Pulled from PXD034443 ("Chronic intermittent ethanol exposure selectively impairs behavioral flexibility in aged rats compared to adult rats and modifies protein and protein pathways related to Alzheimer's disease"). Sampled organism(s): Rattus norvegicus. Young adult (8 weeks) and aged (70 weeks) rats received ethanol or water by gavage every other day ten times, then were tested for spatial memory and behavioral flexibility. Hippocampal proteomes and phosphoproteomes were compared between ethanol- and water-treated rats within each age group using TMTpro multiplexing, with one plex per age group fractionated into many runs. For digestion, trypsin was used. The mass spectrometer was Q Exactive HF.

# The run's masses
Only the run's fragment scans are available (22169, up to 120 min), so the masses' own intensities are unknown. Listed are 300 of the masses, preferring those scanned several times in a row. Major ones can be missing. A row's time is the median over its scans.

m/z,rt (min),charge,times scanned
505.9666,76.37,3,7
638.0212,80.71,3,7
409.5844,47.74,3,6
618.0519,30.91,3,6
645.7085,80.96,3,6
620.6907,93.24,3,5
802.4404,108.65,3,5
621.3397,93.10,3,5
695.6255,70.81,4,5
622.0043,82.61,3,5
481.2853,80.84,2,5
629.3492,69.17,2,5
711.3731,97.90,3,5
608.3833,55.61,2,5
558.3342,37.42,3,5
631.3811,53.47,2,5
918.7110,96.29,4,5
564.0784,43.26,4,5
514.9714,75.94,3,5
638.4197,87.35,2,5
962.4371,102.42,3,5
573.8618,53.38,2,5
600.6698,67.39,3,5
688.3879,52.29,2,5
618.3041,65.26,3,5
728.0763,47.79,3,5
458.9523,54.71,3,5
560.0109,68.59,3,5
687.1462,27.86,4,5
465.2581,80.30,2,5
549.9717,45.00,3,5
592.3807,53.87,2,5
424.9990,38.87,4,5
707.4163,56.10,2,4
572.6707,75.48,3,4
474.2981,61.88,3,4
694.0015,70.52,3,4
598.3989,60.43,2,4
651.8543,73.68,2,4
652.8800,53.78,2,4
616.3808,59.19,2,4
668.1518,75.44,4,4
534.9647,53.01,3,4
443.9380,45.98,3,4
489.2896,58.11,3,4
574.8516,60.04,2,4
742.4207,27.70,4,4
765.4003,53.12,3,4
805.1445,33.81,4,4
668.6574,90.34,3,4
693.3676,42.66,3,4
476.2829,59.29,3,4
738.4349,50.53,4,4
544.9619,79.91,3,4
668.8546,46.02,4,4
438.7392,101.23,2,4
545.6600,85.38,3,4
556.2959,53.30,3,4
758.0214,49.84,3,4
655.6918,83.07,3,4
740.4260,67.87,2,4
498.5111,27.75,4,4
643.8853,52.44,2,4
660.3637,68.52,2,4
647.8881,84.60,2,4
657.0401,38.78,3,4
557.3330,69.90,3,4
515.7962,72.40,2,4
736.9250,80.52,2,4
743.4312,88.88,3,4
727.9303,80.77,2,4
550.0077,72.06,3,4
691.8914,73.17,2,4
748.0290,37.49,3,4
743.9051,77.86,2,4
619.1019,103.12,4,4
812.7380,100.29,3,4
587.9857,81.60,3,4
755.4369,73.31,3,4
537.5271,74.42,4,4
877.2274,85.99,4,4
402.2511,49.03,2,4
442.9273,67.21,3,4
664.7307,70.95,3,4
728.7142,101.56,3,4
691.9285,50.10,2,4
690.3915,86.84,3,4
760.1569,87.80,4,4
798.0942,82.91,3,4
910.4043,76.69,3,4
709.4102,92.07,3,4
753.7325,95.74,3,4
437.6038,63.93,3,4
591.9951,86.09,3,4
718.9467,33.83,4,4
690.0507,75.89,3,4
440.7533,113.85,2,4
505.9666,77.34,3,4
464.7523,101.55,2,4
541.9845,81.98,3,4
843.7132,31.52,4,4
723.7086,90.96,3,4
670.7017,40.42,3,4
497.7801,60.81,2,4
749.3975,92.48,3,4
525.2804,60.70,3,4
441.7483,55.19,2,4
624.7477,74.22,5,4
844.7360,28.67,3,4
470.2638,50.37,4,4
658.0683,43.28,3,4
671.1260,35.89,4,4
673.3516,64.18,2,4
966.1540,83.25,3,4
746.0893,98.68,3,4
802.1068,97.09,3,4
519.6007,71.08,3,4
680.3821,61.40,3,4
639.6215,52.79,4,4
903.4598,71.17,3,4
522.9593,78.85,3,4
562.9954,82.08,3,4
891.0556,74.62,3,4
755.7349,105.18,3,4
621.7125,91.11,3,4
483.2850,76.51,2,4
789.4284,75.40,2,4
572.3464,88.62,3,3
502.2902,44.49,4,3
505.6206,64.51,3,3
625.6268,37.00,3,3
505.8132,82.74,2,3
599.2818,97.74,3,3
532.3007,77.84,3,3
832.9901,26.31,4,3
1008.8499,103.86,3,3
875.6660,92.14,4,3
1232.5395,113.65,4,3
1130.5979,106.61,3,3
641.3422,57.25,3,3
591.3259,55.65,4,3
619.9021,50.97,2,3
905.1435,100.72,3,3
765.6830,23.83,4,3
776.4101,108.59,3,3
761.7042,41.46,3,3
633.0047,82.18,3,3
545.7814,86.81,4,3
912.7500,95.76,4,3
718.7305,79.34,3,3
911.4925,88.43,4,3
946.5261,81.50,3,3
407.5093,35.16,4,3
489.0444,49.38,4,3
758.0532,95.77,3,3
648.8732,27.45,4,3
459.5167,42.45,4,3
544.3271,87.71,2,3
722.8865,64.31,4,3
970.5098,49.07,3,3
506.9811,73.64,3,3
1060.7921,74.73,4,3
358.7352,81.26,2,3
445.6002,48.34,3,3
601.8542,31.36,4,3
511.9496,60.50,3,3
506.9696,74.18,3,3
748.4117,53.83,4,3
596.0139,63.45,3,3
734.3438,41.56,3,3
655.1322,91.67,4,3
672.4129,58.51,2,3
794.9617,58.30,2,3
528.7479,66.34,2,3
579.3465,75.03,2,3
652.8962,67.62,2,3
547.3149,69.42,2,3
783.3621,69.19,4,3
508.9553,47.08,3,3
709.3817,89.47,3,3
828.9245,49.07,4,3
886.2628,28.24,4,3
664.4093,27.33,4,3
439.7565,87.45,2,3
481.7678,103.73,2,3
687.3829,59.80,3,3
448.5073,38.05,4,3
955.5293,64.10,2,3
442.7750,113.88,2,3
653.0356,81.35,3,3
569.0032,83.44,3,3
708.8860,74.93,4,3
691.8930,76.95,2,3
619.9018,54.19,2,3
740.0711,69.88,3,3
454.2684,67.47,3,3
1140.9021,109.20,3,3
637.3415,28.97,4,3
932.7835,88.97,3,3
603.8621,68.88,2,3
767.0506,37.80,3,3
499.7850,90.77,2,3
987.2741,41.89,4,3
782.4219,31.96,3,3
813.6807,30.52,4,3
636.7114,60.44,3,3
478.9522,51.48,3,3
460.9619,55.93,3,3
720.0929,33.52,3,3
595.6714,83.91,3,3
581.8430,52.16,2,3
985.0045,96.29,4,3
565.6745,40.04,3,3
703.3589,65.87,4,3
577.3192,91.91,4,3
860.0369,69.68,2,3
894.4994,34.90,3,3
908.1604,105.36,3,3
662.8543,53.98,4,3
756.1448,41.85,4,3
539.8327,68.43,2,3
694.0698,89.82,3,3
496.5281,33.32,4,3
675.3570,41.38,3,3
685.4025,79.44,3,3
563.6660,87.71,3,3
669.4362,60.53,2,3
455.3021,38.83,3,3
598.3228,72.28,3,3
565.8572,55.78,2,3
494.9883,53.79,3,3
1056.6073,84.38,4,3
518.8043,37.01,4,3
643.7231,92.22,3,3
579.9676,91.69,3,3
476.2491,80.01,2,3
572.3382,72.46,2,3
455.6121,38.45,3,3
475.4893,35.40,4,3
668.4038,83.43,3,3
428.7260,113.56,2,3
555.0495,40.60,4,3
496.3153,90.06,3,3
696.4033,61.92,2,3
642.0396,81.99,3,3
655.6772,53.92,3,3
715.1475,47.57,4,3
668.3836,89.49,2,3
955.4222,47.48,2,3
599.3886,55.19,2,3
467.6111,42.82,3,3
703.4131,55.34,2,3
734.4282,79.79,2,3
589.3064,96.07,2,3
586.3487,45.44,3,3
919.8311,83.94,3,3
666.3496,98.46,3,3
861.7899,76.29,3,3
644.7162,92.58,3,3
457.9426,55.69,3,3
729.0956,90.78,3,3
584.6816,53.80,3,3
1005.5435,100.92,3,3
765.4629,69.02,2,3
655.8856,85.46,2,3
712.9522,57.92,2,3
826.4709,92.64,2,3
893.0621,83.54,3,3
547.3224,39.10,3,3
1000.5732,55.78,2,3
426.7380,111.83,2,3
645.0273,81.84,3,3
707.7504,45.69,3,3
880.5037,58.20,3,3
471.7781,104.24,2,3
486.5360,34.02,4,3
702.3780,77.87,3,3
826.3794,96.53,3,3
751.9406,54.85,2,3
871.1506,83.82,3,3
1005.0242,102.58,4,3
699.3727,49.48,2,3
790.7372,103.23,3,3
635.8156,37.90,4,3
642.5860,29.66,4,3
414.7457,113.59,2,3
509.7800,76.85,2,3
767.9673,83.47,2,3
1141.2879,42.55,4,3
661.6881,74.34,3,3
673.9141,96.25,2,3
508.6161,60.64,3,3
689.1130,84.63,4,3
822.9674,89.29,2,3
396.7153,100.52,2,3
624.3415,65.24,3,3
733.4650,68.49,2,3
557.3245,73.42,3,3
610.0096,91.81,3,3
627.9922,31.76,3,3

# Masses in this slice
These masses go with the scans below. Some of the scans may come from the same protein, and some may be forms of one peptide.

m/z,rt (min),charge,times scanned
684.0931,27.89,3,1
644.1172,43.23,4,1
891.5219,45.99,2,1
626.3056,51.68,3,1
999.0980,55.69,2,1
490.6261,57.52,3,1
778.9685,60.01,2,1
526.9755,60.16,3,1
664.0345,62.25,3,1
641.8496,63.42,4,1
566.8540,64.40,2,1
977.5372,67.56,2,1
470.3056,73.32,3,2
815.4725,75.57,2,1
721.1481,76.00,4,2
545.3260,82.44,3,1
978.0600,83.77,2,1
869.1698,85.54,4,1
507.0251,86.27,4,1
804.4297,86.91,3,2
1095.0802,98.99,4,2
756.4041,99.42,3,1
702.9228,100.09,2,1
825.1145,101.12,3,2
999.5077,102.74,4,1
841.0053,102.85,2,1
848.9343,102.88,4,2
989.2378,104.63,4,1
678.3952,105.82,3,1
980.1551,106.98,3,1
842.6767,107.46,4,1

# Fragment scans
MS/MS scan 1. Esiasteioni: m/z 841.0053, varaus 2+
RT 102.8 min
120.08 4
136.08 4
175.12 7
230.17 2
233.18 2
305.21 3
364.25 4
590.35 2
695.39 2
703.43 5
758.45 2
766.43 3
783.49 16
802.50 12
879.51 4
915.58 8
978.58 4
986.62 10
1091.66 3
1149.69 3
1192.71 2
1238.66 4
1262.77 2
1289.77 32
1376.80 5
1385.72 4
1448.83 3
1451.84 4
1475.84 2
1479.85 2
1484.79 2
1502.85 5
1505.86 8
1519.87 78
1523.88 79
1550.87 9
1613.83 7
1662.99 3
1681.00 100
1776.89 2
Peak annotations: 1681.00 [prec], 1289.77 [y11], 802.50 [b5], 986.62 [b7], 915.58 [b6], 175.12 [y1], 703.43 [b4], 879.51 [y7], 978.58 [y8], 364.25 [a1], 136.08 [imm(Y)], 1149.69 [b8], 305.21 [cleaved tag], 1091.66 [y9], 766.43 [y6], 1192.71 [y10], 590.35 [b3], 1262.77 [b9], 695.39 [y5]
Hits: {"[+304.2071]-SPTLVIAYLMLR": "near certain"}
Protein: Dual specificity protein phosphatase (Dusp3, A0ABK0LDS2)

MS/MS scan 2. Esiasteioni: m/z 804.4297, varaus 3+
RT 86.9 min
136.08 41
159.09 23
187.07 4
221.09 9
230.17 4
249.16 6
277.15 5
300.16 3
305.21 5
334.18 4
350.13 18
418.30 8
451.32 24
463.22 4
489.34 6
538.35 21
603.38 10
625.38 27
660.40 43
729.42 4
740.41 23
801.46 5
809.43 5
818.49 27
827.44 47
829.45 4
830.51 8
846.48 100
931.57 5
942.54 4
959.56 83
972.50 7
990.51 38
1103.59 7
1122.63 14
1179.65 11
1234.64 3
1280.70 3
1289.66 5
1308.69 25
Peak annotations: 846.48 [b5], 959.56 [b6], 827.44 [y5], 660.40 [b4], 136.08 [imm(Y)], 990.51 [y6], 818.49 [a5], 625.38 [y3], 1308.69 [b9], 451.32 [y1], 159.09 [imm(W)], 740.41 [y4], 538.35 [y2], 350.13 [YGE internal], 1122.63 [b7], 1179.65 [b8], 603.38 [b3], 221.09 [YG internal], 418.30 [b1], 1103.59 [y7], 972.50 [y6-H2O], 489.34 [b2], 249.16 [IY-CO internal], 809.43 [y5-H2O], 1289.66 [y9], 305.21 [cleaved tag], 931.57 [a6], 277.15 [IY internal], 187.07 [GE internal], 942.54 [b6-NH3], 334.18 [IYG internal], 463.22 [IYGE internal], 829.45 [b5-NH3], 300.16 [GEI internal], 1280.70 [a9]
Hits: {"[+304.2071]-LANGWIYGEIYSDSSK[+304.2071]": "near certain"}
Protein: Ryanodine receptor 2 (Ryr2, B0LPN4)

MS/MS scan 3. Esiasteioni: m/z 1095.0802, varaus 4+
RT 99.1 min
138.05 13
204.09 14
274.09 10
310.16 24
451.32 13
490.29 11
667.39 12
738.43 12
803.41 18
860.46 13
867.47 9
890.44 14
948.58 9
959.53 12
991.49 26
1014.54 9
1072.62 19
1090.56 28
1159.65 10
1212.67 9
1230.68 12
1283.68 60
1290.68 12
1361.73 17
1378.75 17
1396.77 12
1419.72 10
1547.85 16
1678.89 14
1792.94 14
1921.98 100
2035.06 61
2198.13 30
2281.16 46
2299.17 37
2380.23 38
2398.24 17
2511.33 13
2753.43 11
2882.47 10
Peak annotations: 1921.98 [b15], 2035.06 [b16], 1283.68 [y9], 2281.16 [b18-H2O], 2380.23 [b19-H2O], 2299.17 [b18], 2198.13 [b17], 2398.24 [b19], 1378.75 [y10-H2O], 1547.85 [b12], 1792.94 [b14], 1678.89 [b13], 2511.33 [b20], 451.32 [y1], 667.39 [y3], 1396.77 [y10], 738.43 [y4], 2753.43 [b23], 2882.47 [b24], 1014.54 [y6], 867.47 [y5]
Hits: {"[+304.2071]-LGTIRPSSSVMNMNEIYTVLGQGEVLPTAFEASEK[+304.2071]": "near certain"}
Protein: Tubulointerstitial nephritis antigen-like (Tinagl1, Q9EQT5)

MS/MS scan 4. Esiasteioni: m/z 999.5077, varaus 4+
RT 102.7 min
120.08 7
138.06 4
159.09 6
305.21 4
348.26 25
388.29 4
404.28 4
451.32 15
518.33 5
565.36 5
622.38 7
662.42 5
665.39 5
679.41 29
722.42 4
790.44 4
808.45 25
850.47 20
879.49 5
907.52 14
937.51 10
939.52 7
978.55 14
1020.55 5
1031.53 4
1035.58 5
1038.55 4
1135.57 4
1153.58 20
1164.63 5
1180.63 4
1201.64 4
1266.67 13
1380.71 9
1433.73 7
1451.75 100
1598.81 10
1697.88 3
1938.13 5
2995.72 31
Peak annotations: 1451.75 [b11], 679.41 [y4], 808.45 [y5], 1153.58 [b8], 850.47 [b5], 451.32 [y1], 978.55 [y7], 907.52 [y6], 1266.67 [b9], 937.51 [b6], 1598.81 [b12], 1380.71 [b10], 1433.73 [b11-H2O], 120.08 [imm(F)], 622.38 [y3], 159.09 [imm(W)], 565.36 [y2], 665.39 [b3], 1020.55 [b7-H2O], 1164.63 [y8], 518.33 [b2], 404.28 [b1], 1135.57 [b8-H2O], 722.42 [b4], 1038.55 [b7], 305.21 [cleaved tag], 790.44 [y5-H2O], 1697.88 [b13]
Hits: {"[+304.2071]-VNFGQSTDLNAFVGAVSM[+15.9949]TAADSNLWAVEGGNK[+304.2071]": "near certain"}
Protein: Prenylcysteine oxidase 1 (Pcyox1, Q99ML5)

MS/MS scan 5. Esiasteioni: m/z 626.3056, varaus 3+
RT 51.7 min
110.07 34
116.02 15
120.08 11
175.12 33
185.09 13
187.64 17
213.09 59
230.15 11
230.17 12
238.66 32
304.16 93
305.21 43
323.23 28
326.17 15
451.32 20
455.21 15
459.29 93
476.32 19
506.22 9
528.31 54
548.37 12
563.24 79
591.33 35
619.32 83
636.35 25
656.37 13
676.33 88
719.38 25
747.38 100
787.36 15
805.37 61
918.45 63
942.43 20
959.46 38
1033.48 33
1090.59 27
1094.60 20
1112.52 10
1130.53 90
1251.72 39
Peak annotations: 747.38 [b4], 459.29 [b2], 304.16 [y2], 1130.53 [y10], 676.33 [y6], 619.32 [b3], 563.24 [y5], 918.45 [y8], 805.37 [y7], 213.09 [PD internal], 305.21 [cleaved tag], 959.46 [b6], 591.33 [a3], 175.12 [y1], 1033.48 [y9], 719.38 [a4], 942.43 [b6-NH3], 326.17 [PDL internal], 455.21 [PDLE internal], 787.36 [y7-H2O], 185.09 [PD-CO internal], 1112.52 [y10-H2O], 506.22 [y4]
Hits: {"[+304.2071]-PGC[+57.0215]QPDLELGSDER": "near certain"}
Protein: Ryanodine receptor 2 (Ryr2, B0LPN4)

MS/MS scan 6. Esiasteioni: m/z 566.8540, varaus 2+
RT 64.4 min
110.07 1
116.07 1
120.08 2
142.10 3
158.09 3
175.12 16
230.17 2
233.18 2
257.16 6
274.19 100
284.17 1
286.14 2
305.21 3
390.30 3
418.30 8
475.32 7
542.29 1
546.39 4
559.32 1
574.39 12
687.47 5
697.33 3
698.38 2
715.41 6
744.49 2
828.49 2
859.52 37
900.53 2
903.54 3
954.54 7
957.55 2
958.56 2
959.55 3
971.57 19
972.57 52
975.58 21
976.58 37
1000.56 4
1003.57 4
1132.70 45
Peak annotations: 274.19 [y2], 1132.70 [prec], 859.52 [b6], 175.12 [y1], 574.39 [b3], 418.30 [b1], 475.32 [b2], 715.41 [y7], 257.16 [y2-NH3], 687.47 [b4], 546.39 [a3], 158.09 [y1-NH3], 305.21 [cleaved tag], 390.30 [a1], 744.49 [b5], 286.14 [LGD internal], 698.38 [y7-NH3], 542.29 [y5-NH3], 559.32 [y5]
Hits: {"[+304.2071]-LGVLGDVR": "near certain"}
Protein: Arf-GAP with GTPase, ANK repeat and PH domain-containing protein 2 (Agap2, Q8CGU4)

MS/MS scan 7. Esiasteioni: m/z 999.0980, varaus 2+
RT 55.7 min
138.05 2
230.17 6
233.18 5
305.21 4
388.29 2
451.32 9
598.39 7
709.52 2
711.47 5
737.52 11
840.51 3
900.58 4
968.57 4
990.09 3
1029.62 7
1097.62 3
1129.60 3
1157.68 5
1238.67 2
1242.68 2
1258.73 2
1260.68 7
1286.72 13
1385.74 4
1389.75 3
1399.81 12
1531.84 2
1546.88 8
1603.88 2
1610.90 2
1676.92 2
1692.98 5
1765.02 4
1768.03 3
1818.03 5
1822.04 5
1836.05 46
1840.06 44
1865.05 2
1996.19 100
Peak annotations: 1286.72 [b5], 1399.81 [b6], 737.52 [b1], 451.32 [y1], 1546.88 [b7], 1029.62 [b3], 1260.68 [y7], 598.39 [y2], 1157.68 [b4], 711.47 [y3], 305.21 [cleaved tag], 968.57 [y5], 900.58 [b2], 840.51 [y4], 990.09 [prec-H2O(2+)], 1097.62 [y6], 1242.68 [y7-H2O], 1258.73 [a5], 709.52 [a1]
Hits: {"[+304.2071]-K[+304.2071]YEQELFK[+304.2071]": "near certain"}
Protein: Ryanodine receptor 2 (Ryr2, B0LPN4)

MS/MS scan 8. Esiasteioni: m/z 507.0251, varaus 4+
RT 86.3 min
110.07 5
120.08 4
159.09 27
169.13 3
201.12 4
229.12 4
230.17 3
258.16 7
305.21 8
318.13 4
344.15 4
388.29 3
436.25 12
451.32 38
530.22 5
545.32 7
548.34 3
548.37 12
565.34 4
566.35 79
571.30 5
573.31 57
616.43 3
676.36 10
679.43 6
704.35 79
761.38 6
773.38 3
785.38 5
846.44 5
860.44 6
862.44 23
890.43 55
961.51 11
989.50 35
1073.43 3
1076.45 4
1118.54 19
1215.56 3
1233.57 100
Peak annotations: 1233.57 [b7], 566.35 [y2], 704.35 [b3], 573.31 [b2], 890.43 [b4], 451.32 [y1], 989.50 [b5], 159.09 [imm(W)], 862.44 [a4], 1118.54 [b6], 436.25 [b1], 961.51 [a5], 676.36 [a3], 305.21 [cleaved tag], 545.32 [a2], 679.43 [y3], 110.07 [imm(H)], 530.22 [WVED internal], 318.13 [MW internal], 201.12 [VE-CO internal], 229.12 [VE internal], 344.15 [VED internal], 1215.56 [b7-H2O], 548.34 [y2-H2O]
Hits: {"[+304.2071]-MHMWVEDLLDK[+304.2071]": "near certain"}
Protein: Prenylcysteine oxidase 1 (Pcyox1, Q99ML5)

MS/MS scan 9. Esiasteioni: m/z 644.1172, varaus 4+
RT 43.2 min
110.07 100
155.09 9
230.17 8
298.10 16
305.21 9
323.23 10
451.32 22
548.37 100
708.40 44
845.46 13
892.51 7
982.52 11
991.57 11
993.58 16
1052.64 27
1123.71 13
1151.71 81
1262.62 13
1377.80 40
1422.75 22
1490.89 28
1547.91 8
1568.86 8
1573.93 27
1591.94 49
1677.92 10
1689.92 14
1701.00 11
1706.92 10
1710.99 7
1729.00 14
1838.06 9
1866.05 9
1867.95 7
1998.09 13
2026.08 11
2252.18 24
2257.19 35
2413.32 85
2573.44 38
Peak annotations: 110.07 [imm(H)], 548.37 [y2], 1151.71 [b4], 1591.94 [b8], 708.40 [y3], 1377.80 [b6], 2573.44 [prec], 1490.89 [b7], 1573.93 [b8-H2O], 1052.64 [b3], 1422.75 [y9], 451.32 [y1], 298.10 [HC[+57.0215] internal], 1729.00 [b9], 1998.09 [a11], 1123.71 [a4], 845.46 [y4], 982.52 [y5], 1701.00 [a9], 2026.08 [b11], 305.21 [cleaved tag], 1838.06 [a10], 1866.05 [b10], 1710.99 [b9-H2O]
Hits: {"[+304.2071]-EK[+304.2071]WVPEITHHC[+57.0215]PK[+304.2071]": "near certain"}
Protein: Cell division control protein 42 homolog (Cdc42, Q8CFN2)

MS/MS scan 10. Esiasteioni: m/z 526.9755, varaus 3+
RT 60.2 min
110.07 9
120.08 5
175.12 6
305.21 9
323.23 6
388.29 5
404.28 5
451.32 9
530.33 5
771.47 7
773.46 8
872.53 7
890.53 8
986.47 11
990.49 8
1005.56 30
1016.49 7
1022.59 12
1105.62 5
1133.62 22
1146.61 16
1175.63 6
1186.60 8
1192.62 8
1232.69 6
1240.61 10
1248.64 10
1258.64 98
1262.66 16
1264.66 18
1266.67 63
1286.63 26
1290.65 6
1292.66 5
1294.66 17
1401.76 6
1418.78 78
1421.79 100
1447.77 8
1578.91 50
Peak annotations: -
Hits: no peptide assigned

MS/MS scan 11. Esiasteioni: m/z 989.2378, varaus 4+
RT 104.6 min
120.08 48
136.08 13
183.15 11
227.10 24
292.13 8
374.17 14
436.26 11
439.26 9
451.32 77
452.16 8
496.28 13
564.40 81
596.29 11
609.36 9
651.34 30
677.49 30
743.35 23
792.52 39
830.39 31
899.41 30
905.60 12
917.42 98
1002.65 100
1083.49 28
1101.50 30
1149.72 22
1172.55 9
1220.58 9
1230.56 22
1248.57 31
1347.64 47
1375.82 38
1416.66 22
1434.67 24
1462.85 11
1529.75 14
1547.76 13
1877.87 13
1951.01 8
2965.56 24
Peak annotations: 1002.65 [y6], 917.42 [b5], 564.40 [y2], 451.32 [y1], 120.08 [imm(F)], 1347.64 [b9], 792.52 [y4], 1375.82 [y9], 830.39 [b4], 1248.57 [b8], 1101.50 [b7], 899.41 [b5-H2O], 677.49 [y3], 1083.49 [b7-H2O], 227.10 [PE internal], 1434.67 [b10], 743.35 [b3], 1149.72 [y7], 1416.66 [b10-H2O], 1230.56 [b8-H2O], 1529.75 [b11-H2O], 374.17 [PEF internal], 136.08 [imm(Y)], 1877.87 [b14], 1547.76 [b11], 905.60 [y5], 1462.85 [y10], 596.29 [b2], 436.26 [b1], 439.26 [PLDI internal], 1220.58 [a8], 292.13 [YQ internal], 452.16 [C[+57.0215]YQ internal]
Hits: {"[+304.2071]-MC[+57.0215]FSSPSFVSISNEC[+57.0215]YQYSPEFPLDILK[+304.2071]": "near certain"}
Protein: Ryanodine receptor 2 (Ryr2, B0LPN4)

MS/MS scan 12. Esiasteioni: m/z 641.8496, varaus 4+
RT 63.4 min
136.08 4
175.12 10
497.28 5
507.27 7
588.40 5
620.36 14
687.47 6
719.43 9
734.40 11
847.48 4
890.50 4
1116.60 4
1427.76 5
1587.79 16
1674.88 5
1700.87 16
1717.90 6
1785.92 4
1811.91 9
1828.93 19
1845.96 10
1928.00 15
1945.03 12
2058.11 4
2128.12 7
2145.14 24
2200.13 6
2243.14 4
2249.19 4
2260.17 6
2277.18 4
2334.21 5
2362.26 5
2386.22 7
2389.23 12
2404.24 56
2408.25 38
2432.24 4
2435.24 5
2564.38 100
Peak annotations: 2564.38 [prec], 2145.14 [y18], 1828.93 [y15-NH3], 1587.79 [y13-NH3], 1700.87 [y14-NH3], 620.36 [b3], 1945.03 [y16], 734.40 [y6], 1845.96 [y15], 175.12 [y1], 719.43 [b4], 507.27 [b2], 2128.12 [y18-NH3], 1717.90 [y14], 2260.17 [b17-NH3], 1427.76 [y12-NH3], 1674.88 [b12], 847.48 [b5], 890.50 [y7], 1116.60 [y9], 2058.11 [y17], 2249.19 [a17], 2277.18 [b17]
Hits: {"[+304.2071]-DSIVQLC[+57.0215]TARPERPMAFLR": "near certain"}
Protein: cAMP-dependent protein kinase type I-alpha regulatory subunit (Prkar1a, P09456)

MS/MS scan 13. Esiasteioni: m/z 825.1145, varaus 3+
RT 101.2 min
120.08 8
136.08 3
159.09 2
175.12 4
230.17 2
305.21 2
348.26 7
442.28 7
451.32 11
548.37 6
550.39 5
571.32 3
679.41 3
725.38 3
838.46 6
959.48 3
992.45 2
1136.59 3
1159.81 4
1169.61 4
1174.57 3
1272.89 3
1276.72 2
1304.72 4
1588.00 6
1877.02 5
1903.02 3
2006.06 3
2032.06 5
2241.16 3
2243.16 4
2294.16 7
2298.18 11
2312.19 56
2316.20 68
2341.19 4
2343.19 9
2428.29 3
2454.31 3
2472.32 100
Peak annotations: -
Hits: unassigned

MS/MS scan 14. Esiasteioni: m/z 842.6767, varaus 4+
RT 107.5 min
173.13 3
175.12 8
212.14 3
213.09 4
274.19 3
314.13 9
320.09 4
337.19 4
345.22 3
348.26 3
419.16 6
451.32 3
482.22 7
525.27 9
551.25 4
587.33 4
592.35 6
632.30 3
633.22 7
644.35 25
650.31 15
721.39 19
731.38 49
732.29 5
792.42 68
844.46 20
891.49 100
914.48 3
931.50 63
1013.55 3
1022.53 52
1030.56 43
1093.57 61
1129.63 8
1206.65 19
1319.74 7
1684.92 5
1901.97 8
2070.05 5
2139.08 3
Peak annotations: 891.49 [b6], 792.42 [b5], 1093.57 [b8], 1022.53 [b7], 721.39 [b4], 1206.65 [b9], 314.13 [TPD internal], 175.12 [y1], 1901.97 [b16-H2O], 1319.74 [b10], 592.35 [b3], 213.09 [PD internal], 274.19 [y2], 345.22 [y3]
Hits: {"[+304.2071]-MGVEAVMALLEGTPDTP[+15.9949]AC[+57.0215]VVSLSGNTAVR as its M+2 isotope": "likely", "[+304.2071]-MGVEAVMALLEGTP[+15.9949]DTPAC[+57.0215]VVSLSGNTAVR as its M+2 isotope": "long shot"}
The peaks do not settle the modification site.
Protein: ATP-dependent 6-phosphofructokinase, muscle type (Pfkm, P47858)

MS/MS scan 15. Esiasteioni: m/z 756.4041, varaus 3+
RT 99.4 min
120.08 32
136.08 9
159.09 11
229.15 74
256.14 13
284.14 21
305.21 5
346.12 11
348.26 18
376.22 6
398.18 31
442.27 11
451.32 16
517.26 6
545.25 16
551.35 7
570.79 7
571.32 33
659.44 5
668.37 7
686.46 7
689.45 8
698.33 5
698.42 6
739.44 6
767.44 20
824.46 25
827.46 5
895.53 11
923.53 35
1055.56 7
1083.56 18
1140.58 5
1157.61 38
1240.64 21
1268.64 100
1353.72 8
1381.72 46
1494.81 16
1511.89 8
Peak annotations: 1268.64 [b9], 229.15 [y2], 1381.72 [b10], 923.53 [b6], 571.32 [b2], 120.08 [imm(F)], 398.18 [PWN internal], 824.46 [b5], 1240.64 [a9], 284.14 [PW internal], 767.44 [b4], 1083.56 [b7], 1494.81 [b11], 545.25 [PWNF internal], 256.14 [PW-CO internal], 159.09 [imm(W)], 346.12 [C[+57.0215]GQ internal], 895.53 [a6], 442.27 [b1], 1353.72 [a10], 668.37 [b3], 1055.56 [a7], 570.79 [b8(2+)], 376.22 [y3], 739.44 [a4], 305.21 [cleaved tag], 1140.58 [b8]
Hits: {"[+304.2071]-HEPVGVC[+57.0215]GQIIPWNFPL": "near certain"}
Protein: Aldehyde dehydrogenase X, mitochondrial (Aldh1b1, Q66HF8) (or a close relative)

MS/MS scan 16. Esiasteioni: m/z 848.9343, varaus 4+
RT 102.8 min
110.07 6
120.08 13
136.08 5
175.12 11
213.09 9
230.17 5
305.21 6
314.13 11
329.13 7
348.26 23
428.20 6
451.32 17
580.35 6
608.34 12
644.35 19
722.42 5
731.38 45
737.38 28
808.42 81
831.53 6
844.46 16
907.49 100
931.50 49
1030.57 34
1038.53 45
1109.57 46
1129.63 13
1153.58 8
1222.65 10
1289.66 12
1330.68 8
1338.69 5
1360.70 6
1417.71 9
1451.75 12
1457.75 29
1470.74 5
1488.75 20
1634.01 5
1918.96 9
Peak annotations: 907.49 [b6], 808.42 [b5], 931.50 [y9], 1109.57 [b8], 1038.53 [b7], 731.38 [y7], 1030.57 [y10], 1457.75 [y14], 737.38 [b4], 644.35 [y6], 844.46 [y8], 1129.63 [y11], 1289.66 [y12], 608.34 [b3], 314.13 [TPD internal], 175.12 [y1], 1222.65 [b9], 213.09 [PD internal], 329.13 [PAC[+57.0215] internal], 1360.70 [y13], 580.35 [a3], 428.20 [PAC[+57.0215]V internal], 305.21 [cleaved tag]
Hits: {"[+304.2071]-M[+15.9949]GVEAVMALLEGTPDTPAC[+57.0215]VVSLSGNQAVR": "near certain"}
Protein: a variant or close relative of ATP-dependent 6-phosphofructokinase, muscle type (Pfkm, P47858)

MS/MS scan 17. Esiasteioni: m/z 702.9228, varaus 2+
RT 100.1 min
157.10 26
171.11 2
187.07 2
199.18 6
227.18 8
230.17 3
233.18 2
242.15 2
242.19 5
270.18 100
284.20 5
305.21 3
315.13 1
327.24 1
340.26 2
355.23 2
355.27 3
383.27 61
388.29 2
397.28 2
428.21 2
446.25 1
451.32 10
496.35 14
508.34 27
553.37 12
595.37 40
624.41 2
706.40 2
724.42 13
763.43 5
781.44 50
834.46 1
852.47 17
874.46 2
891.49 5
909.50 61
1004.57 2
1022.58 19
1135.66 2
Peak annotations: 270.18 [b3], 383.27 [b4], 595.37 [y3], 508.34 [y2], 157.10 [GV internal], 451.32 [y1], 242.19 [a3], 355.27 [a4], 305.21 [cleaved tag], 171.11 [b2]
Hits: {"LGVLGDVRSGK[+304.2071]": "very likely"}
Protein: Arf-GAP with GTPase, ANK repeat and PH domain-containing protein 2 (Agap2, Q8CGU4)

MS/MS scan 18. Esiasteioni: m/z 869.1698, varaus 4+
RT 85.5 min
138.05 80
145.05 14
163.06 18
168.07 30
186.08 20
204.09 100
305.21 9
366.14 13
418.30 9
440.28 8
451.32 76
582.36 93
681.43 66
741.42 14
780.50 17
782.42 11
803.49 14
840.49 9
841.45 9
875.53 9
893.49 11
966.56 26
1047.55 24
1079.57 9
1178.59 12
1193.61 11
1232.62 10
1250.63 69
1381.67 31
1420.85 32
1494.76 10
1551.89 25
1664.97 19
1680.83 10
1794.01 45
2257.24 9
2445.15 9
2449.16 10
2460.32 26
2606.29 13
Peak annotations: 204.09 [ox HexNAc], 582.36 [y2], 138.05 [ox HexNAc fragment], 451.32 [y1], 681.43 [y3], 168.07 [ox HexNAc-2H2O], 2460.32 [Y1], 966.56 [y6], 1047.55 [b7], 186.08 [ox HexNAc-H2O], 780.50 [y4], 366.14 [ox HexHexNAc], 1178.59 [b8], 305.21 [cleaved tag], 418.30 [b1], 2257.24 [Y0]
Hits: {"[+304.2071]-IN[+1216.4229]GTWNGMIGEVVMK[+304.2071]": "very likely"}
Protein: Glutamate receptor ionotropic, NMDA 2B (Grin2b, Q00960)

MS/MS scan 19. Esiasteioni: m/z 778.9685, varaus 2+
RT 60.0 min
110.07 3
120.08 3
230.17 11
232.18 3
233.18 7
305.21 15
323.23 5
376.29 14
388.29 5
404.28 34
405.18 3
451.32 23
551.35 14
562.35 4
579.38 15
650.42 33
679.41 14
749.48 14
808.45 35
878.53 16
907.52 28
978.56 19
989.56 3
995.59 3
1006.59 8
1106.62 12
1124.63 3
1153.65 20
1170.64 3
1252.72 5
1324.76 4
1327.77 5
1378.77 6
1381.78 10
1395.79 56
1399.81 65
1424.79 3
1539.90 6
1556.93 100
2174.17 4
Peak annotations: 1556.93 [prec], 808.45 [b4], 404.28 [b1], 650.42 [y3], 907.52 [b5], 451.32 [y1], 1153.65 [y7], 978.56 [b6], 878.53 [y5], 305.21 [cleaved tag], 579.38 [y2], 749.48 [y4], 376.29 [a1], 679.41 [b3], 551.35 [b2], 1106.62 [b7], 1006.59 [y6], 562.35 [y2-NH3], 989.56 [y6-NH3], 405.18 [FQE internal], 120.08 [imm(F)]
Hits: {"[+304.2071]-VFQEVAQK[+304.2071]": "near certain"}
Protein: Arf-GAP with GTPase, ANK repeat and PH domain-containing protein 2 (Agap2, Q8CGU4)

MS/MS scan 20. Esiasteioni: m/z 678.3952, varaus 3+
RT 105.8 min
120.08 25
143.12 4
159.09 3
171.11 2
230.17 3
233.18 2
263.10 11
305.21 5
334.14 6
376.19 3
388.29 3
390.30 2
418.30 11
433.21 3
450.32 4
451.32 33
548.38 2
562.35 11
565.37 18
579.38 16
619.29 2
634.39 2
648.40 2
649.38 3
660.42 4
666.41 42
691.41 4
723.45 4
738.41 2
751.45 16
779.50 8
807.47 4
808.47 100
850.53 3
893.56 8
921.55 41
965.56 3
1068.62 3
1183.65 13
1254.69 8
Peak annotations: 808.47 [b4], 666.41 [y3], 921.55 [b5], 451.32 [y1], 120.08 [imm(F)], 565.37 [b2], 579.38 [y2], 751.45 [b3], 1183.65 [b7], 263.10 [FD internal], 418.30 [b1], 562.35 [y2-NH3], 779.50 [y4], 1254.69 [b8], 893.56 [a5], 334.14 [FDA internal], 305.21 [cleaved tag], 723.45 [a3], 143.12 [GI-CO internal], 1068.62 [b6], 376.19 [IFD internal], 649.38 [y3-NH3], 850.53 [y5], 965.56 [y6], 159.09 [imm(W)], 433.21 [GIFD internal], 648.40 [y3-H2O], 390.30 [a1], 171.11 [GI internal]
Hits: {"[+304.2071]-LFWGIFDALSQK[+304.2071]": "near certain"}
Protein: Ryanodine receptor 2 (Ryr2, B0LPN4)

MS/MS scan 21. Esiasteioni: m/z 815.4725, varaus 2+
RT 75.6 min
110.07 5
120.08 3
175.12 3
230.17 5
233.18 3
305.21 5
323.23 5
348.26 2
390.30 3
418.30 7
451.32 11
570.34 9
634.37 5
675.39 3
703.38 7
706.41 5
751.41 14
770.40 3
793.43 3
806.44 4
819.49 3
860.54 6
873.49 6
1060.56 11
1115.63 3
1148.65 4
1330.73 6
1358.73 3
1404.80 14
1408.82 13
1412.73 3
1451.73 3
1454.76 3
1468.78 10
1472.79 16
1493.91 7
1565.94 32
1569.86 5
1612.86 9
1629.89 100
Peak annotations: 451.32 [y1], 418.30 [b1], 860.54 [b5], 706.41 [y4-CH4SO], 305.21 [cleaved tag], 634.37 [b3], 1148.65 [y8-CH4SO], 770.40 [y4], 390.30 [a1], 1115.63 [b8-CH4SO], 819.49 [y5-CH4SO]
Hits: {"[+304.2071]-ISELLGM[+15.9949]DK[+304.2071]": "very likely"}
Protein: Ryanodine receptor 2 (Ryr2, B0LPN4)

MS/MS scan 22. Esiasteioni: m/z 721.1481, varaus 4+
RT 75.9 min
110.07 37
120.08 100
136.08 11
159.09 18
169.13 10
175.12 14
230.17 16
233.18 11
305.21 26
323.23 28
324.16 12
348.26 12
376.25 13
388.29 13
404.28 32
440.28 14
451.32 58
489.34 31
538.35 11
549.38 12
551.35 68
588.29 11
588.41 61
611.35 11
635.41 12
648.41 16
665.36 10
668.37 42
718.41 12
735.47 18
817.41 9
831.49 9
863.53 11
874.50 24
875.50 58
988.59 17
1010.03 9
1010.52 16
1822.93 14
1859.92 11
Peak annotations: 120.08 [imm(F)], 588.41 [b3], 110.07 [imm(H)], 489.34 [b2], 305.21 [cleaved tag], 735.47 [b4], 1010.52 [y14(2+) iso1], 175.12 [y1], 1822.93 [y12], 376.25 [b1], 348.26 [a1], 863.53 [b5], 588.29 [y4], 1010.03 [y14(2+)]
Hits: {"[+304.2071]-ALVFQPVTELK[+304.2071]DQTDFEHR": "very likely"}
Protein: ATP-dependent 6-phosphofructokinase, muscle type (Pfkm, P47858)

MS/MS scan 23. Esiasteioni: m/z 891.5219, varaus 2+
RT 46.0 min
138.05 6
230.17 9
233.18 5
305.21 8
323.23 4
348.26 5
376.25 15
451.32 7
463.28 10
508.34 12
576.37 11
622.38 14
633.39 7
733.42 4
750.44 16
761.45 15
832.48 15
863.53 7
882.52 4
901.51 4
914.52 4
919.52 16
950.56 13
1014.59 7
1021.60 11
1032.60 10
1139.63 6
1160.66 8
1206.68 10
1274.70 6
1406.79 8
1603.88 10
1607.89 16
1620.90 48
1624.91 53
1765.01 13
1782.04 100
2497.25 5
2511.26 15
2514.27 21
Peak annotations: 1782.04 [prec], 750.44 [y4], 919.52 [b7], 761.45 [b5], 832.48 [b6], 376.25 [b1], 622.38 [y3], 950.56 [y6], 508.34 [y2], 1021.60 [y7], 576.37 [b3], 463.28 [b2], 1206.68 [y9], 1032.60 [b8], 305.21 [cleaved tag], 1160.66 [b9], 1406.79 [y11], 1014.59 [b8-H2O], 863.53 [y5], 451.32 [y1], 633.39 [b4], 1274.70 [b10], 348.26 [a1], 901.51 [b7-H2O], 882.52 [prec-H2O(2+)], 733.42 [y4-NH3]
Hits: {"[+304.2071]-ASLGQASIQNGK[+304.2071]": "near certain"}
Protein: Serine/threonine-protein kinase MARK2 (Mark2, O08679)

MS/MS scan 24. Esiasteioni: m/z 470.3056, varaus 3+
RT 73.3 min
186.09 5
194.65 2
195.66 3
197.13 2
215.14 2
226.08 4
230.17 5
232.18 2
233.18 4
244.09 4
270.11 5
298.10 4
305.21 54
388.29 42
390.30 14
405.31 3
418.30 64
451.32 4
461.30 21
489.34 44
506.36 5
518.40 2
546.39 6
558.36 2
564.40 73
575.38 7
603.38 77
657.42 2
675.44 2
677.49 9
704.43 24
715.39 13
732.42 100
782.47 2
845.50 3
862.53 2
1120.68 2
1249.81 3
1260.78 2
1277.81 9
Peak annotations: 732.42 [b4], 603.38 [b3], 564.40 [y2], 418.30 [b1], 305.21 [cleaved tag], 489.34 [b2], 704.43 [a4], 390.30 [a1], 715.39 [b4-NH3], 677.49 [y3], 1277.81 [b6], 575.38 [a3], 546.39 [y2-H2O], 186.09 [AN internal], 226.08 [NE-H2O internal], 244.09 [NE internal], 1249.81 [a6], 845.50 [b5], 657.42 [ELK[+304.2071]-H2O internal], 1260.78 [b6-NH3], 675.44 [ELK[+304.2071] internal]
Hits: {"[+304.2071]-IANELK[+304.2071]L": "very likely", "[+304.2071]-LANEIK[+304.2071]L": "long shot"}
I/L variants: identical fragment masses.
Protein: Serine/threonine-protein kinase MARK2 (Mark2, O08679) (or a close relative)

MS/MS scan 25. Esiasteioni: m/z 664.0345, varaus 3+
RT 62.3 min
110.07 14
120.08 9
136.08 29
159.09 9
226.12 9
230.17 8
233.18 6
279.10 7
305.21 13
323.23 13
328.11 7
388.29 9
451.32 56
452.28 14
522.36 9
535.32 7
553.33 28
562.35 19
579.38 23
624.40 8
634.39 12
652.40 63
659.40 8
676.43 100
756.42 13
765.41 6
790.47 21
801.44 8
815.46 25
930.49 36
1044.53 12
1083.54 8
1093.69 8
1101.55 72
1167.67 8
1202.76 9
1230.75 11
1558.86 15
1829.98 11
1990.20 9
Peak annotations: 676.43 [y3], 1101.55 [b7], 652.40 [b3], 451.32 [y1], 930.49 [b5], 136.08 [imm(Y)], 553.33 [b2], 815.46 [b4], 579.38 [y2], 790.47 [y4], 562.35 [y2-NH3], 452.28 [b1], 305.21 [cleaved tag], 634.39 [b3-H2O], 1044.53 [b6], 120.08 [imm(F)], 226.12 [PQ internal], 624.40 [a3], 1083.54 [b7-H2O], 659.40 [y3-NH3], 535.32 [b2-H2O], 279.10 [YD internal]
Hits: {"[+304.2071]-FTVYDNGVNPQK[+304.2071]": "near certain"}
Protein: Tubby protein homolog (Tub, O88808)

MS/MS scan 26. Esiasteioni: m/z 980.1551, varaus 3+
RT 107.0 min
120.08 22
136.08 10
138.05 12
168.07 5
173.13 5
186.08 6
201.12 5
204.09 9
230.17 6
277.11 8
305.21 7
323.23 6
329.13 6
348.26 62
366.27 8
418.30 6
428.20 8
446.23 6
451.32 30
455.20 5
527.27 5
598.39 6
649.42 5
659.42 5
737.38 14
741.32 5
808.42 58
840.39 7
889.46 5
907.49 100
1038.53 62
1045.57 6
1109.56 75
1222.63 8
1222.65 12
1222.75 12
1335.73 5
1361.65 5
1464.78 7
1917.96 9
Relative to scan 16, the neutral mass is about 454.26 Da lighter. The peaks in common include that scan's b4, b5, b6, b7, b8 and b9. Shifted by that mass: scan 16's y7 to 277.11 (y3 here).
Peak annotations: 907.49 [b6], 1109.56 [b8], 1038.53 [b7], 808.42 [b5], 737.38 [b4], 1222.65 [b9], 1917.96 [b16-H2O], 277.11 [y3], 428.20 [PAC[+57.0215]V internal], 1464.78 [b11], 305.21 [cleaved tag], 1045.57 [b8-CH4SO], 329.13 [PAC[+57.0215] internal], 201.12 [SL internal], 527.27 [PAC[+57.0215]VV internal], 1335.73 [b10], 173.13 [SL-CO internal]
Hits: {"[+304.2071]-M[+15.9949]GVEAVMALLEGTPDTPAC[+57.0215]VVSLSGN": "very likely"}
Protein: ATP-dependent 6-phosphofructokinase, muscle type (Pfkm, P47858)

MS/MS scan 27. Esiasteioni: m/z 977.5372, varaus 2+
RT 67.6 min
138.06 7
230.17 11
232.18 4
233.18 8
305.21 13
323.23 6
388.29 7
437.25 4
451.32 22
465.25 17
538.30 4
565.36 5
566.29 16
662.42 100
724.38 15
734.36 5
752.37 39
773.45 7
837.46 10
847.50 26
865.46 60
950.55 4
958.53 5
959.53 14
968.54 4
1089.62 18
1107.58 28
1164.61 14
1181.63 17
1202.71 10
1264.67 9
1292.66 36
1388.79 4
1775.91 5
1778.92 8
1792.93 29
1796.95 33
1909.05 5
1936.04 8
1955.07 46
Peak annotations: 662.42 [y3], 865.46 [b4], 752.37 [b3], 1292.66 [b8], 1107.58 [b6], 847.50 [y5], 451.32 [y1], 1089.62 [y7], 465.25 [b1], 566.29 [b2], 724.38 [a3], 1164.61 [b7], 305.21 [cleaved tag], 1202.71 [y8], 837.46 [a4], 1264.67 [a8], 773.45 [y4-NH3], 565.36 [y2], 734.36 [b3-H2O], 958.53 [y6-H2O], 437.25 [a1], 1388.79 [y9], 538.30 [a2], 968.54 [prec-H2O(2+)]
Hits: {"[+304.2071]-C[+57.0215]TWLIEGQPNK[+304.2071]": "near certain"}
Protein: Attractin (Atrn, Q99J86)

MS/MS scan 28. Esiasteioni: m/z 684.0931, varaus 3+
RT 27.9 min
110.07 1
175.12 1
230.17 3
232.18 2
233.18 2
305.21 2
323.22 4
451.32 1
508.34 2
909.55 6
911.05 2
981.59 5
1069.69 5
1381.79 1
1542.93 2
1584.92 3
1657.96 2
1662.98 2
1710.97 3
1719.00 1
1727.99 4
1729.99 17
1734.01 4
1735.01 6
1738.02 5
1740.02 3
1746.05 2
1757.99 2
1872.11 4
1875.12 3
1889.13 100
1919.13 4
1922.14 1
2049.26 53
Peak annotations: 1069.69 [y4], 981.59 [b3], 305.21 [cleaved tag], 1542.93 [b5], 508.34 [y2], 451.32 [y1]
Hits: {"[+304.2071]-K[+304.2071]EDK[+304.2071]EGK[+304.2071]": "toss-up", "[+304.2071]-K[+304.2071]DEEK[+304.2071]GK[+304.2071]": "long shot"}
More than one sequence is compatible with the scan.
Protein: Isoform B of Methyl-CpG-binding protein 2 (Mecp2, Q00566-2) (or a close relative), if the peptide is right

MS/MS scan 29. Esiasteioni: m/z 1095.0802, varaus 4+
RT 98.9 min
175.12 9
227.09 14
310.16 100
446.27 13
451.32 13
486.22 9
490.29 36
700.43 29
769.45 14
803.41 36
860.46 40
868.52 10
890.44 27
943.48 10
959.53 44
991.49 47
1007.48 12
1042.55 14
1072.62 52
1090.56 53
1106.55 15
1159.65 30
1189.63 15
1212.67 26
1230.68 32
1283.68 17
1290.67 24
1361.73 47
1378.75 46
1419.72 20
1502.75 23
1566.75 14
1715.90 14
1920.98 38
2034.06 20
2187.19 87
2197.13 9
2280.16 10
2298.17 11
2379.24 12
Peak annotations: 1090.56 [prec-H2O(4+)], 1378.75 [y10-H2O], 1283.68 [y9], 451.32 [y1]
Hits: {"[+304.2071]-LGTIRPSSSVMNMNEIYTVLGQGEVLPTAFEASEK[+304.2071]": "toss-up"}
Protein: Tubulointerstitial nephritis antigen-like (Tinagl1, Q9EQT5), if the peptide is right

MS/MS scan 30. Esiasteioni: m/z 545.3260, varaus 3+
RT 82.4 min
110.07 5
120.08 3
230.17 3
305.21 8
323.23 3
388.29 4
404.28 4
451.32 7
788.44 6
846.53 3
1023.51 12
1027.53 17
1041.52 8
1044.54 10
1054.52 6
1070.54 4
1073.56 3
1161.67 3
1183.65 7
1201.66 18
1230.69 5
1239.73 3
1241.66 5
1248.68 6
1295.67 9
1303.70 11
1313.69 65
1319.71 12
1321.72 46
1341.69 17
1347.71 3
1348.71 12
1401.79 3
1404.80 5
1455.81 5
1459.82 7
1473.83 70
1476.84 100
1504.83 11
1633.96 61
Peak annotations: -
Hits: unknown

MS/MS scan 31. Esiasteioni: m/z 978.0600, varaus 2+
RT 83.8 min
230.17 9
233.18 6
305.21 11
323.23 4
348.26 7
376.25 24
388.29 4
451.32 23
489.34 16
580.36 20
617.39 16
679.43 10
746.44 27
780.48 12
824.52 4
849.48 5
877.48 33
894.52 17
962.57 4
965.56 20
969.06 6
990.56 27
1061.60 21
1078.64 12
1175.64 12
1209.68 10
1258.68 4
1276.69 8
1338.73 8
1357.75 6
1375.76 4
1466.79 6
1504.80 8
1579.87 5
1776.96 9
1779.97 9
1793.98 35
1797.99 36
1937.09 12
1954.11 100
Peak annotations: 877.48 [b5], 746.44 [b4], 990.56 [b6], 376.25 [b1], 451.32 [y1], 1061.60 [b7], 965.56 [y6], 580.36 [y2], 894.52 [y5], 489.34 [b2], 617.39 [b3], 1175.64 [b8], 780.48 [y4], 1078.64 [y7], 305.21 [cleaved tag], 679.43 [y3], 1209.68 [y8], 1504.80 [b11], 1276.69 [b9], 1338.73 [y9], 348.26 [a1], 1466.79 [y10], 969.06 [prec-H2O(2+)], 1357.75 [b10-H2O], 1579.87 [y11], 849.48 [a5], 1258.68 [b9-H2O], 1375.76 [b10], 962.57 [a6]
Hits: {"[+304.2071]-ALQEMLANTVEK[+304.2071]": "near certain"}
Protein: Ryanodine receptor 2 (Ryr2, B0LPN4)

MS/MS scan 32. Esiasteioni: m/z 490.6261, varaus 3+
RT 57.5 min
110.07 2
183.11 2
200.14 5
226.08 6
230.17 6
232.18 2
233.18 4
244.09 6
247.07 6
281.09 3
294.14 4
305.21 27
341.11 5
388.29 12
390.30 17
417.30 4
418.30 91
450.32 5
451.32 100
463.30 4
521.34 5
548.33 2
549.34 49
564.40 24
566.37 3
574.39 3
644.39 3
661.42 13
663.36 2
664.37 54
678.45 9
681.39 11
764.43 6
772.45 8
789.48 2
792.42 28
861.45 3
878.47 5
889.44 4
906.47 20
Peak annotations: 451.32 [y1], 418.30 [b1], 664.37 [b3], 549.34 [b2], 792.42 [b4], 305.21 [cleaved tag], 564.40 [y2], 906.47 [b5], 390.30 [a1], 661.42 [y3-NH3], 678.45 [y3], 247.07 [MD internal], 764.43 [a4], 244.09 [DQ internal], 878.47 [a5], 521.34 [a2], 889.44 [b5-NH3], 789.48 [y4-NH3]
Hits: {"[+304.2071]-LMDQNLK[+304.2071]": "near certain"}
Protein: Tropomyosin alpha-3 chain (Tpm3, Q63610)

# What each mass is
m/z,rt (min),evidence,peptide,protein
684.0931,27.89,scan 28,[+304.2071]-K[+304.2071]EDK[+304.2071]EGK[+304.2071] (uncertain),"Mecp2 (or a close relative), if the peptide is right"
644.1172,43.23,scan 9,[+304.2071]-EK[+304.2071]WVPEITHHC[+57.0215]PK[+304.2071],Cdc42
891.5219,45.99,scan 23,[+304.2071]-ASLGQASIQNGK[+304.2071],Mark2
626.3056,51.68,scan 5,[+304.2071]-PGC[+57.0215]QPDLELGSDER,Ryr2
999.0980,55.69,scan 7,[+304.2071]-K[+304.2071]YEQELFK[+304.2071],Ryr2
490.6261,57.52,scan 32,[+304.2071]-LMDQNLK[+304.2071],Tpm3
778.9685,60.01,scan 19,[+304.2071]-VFQEVAQK[+304.2071],Agap2
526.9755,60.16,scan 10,unlabelled,-
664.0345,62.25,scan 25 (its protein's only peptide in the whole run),[+304.2071]-FTVYDNGVNPQK[+304.2071],Tub (rests on one peptide)
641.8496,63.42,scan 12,[+304.2071]-DSIVQLC[+57.0215]TARPERPMAFLR,Prkar1a
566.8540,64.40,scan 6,[+304.2071]-LGVLGDVR,Agap2
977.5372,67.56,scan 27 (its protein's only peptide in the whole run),[+304.2071]-C[+57.0215]TWLIEGQPNK[+304.2071],Atrn (rests on one peptide)
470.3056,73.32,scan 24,[+304.2071]-IANELK[+304.2071]L,Mark2 (or a close relative)
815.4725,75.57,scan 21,[+304.2071]-ISELLGM[+15.9949]DK[+304.2071],Ryr2
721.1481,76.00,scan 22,[+304.2071]-ALVFQPVTELK[+304.2071]DQTDFEHR,Pfkm
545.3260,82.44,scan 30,unlabelled,-
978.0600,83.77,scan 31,[+304.2071]-ALQEMLANTVEK[+304.2071],Ryr2
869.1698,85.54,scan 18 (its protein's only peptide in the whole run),[+304.2071]-IN[+1216.4229]GTWNGMIGEVVMK[+304.2071],Grin2b (rests on one peptide)
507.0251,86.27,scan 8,[+304.2071]-MHMWVEDLLDK[+304.2071],Pcyox1
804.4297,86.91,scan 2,[+304.2071]-LANGWIYGEIYSDSSK[+304.2071],Ryr2
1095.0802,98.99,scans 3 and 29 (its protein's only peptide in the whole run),[+304.2071]-LGTIRPSSSVMNMNEIYTVLGQGEVLPTAFEASEK[+304.2071],Tinagl1 (rests on one peptide)
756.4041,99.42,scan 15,[+304.2071]-HEPVGVC[+57.0215]GQIIPWNFPL,Aldh1b1 (or a close relative)
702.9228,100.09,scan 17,LGVLGDVRSGK[+304.2071],Agap2
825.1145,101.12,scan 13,unlabelled,-
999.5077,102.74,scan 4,[+304.2071]-VNFGQSTDLNAFVGAVSM[+15.9949]TAADSNLWAVEGGNK[+304.2071],Pcyox1
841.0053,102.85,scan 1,[+304.2071]-SPTLVIAYLMLR,Dusp3
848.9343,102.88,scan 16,[+304.2071]-M[+15.9949]GVEAVMALLEGTPDTPAC[+57.0215]VVSLSGNQAVR,a variant or close relative of Pfkm
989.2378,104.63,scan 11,[+304.2071]-MC[+57.0215]FSSPSFVSISNEC[+57.0215]YQYSPEFPLDILK[+304.2071],Ryr2
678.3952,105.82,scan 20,[+304.2071]-LFWGIFDALSQK[+304.2071],Ryr2
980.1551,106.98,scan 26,[+304.2071]-M[+15.9949]GVEAVMALLEGTPDTPAC[+57.0215]VVSLSGN,Pfkm
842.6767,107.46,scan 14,[+304.2071]-MGVEAVMALLEGTPDTP[+15.9949]AC[+57.0215]VVSLSGNTAVR as its M+2 isotope (site uncertain),Pfkm

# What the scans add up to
- Scans 2, 5, 7, 11, 20, 21 and 31: 7 peptides of Ryanodine receptor 2 (Ryr2, B0LPN4). These scans cover residues 77-88, 1113-1126, 1755-1782, 2636-2655, 2729-2744 and 4654-4662 of its 4955 residues.
- Scans 4 and 8: 2 peptides of Prenylcysteine oxidase 1 (Pcyox1, Q99ML5). These scans cover residues 152-162 and 223-255 of its 504 residues.
- Scans 6, 17 and 19: 3 peptides of Arf-GAP with GTPase, ANK repeat and PH domain-containing protein 2 (Agap2, Q8CGU4). These scans cover residues 403-413 and 552-559 of its 1186 residues.
- Scans 14, 16, 22 and 26: 4 peptides of ATP-dependent 6-phosphofructokinase, muscle type (Pfkm, P47858) or of its close relatives.
- Scans 23 and 24: 2 peptides of Serine/threonine-protein kinase MARK2 (Mark2, O08679). These scans cover residues 489-500 and 716-722 of its 722 residues. 1 of the peptides could also come from a close relative.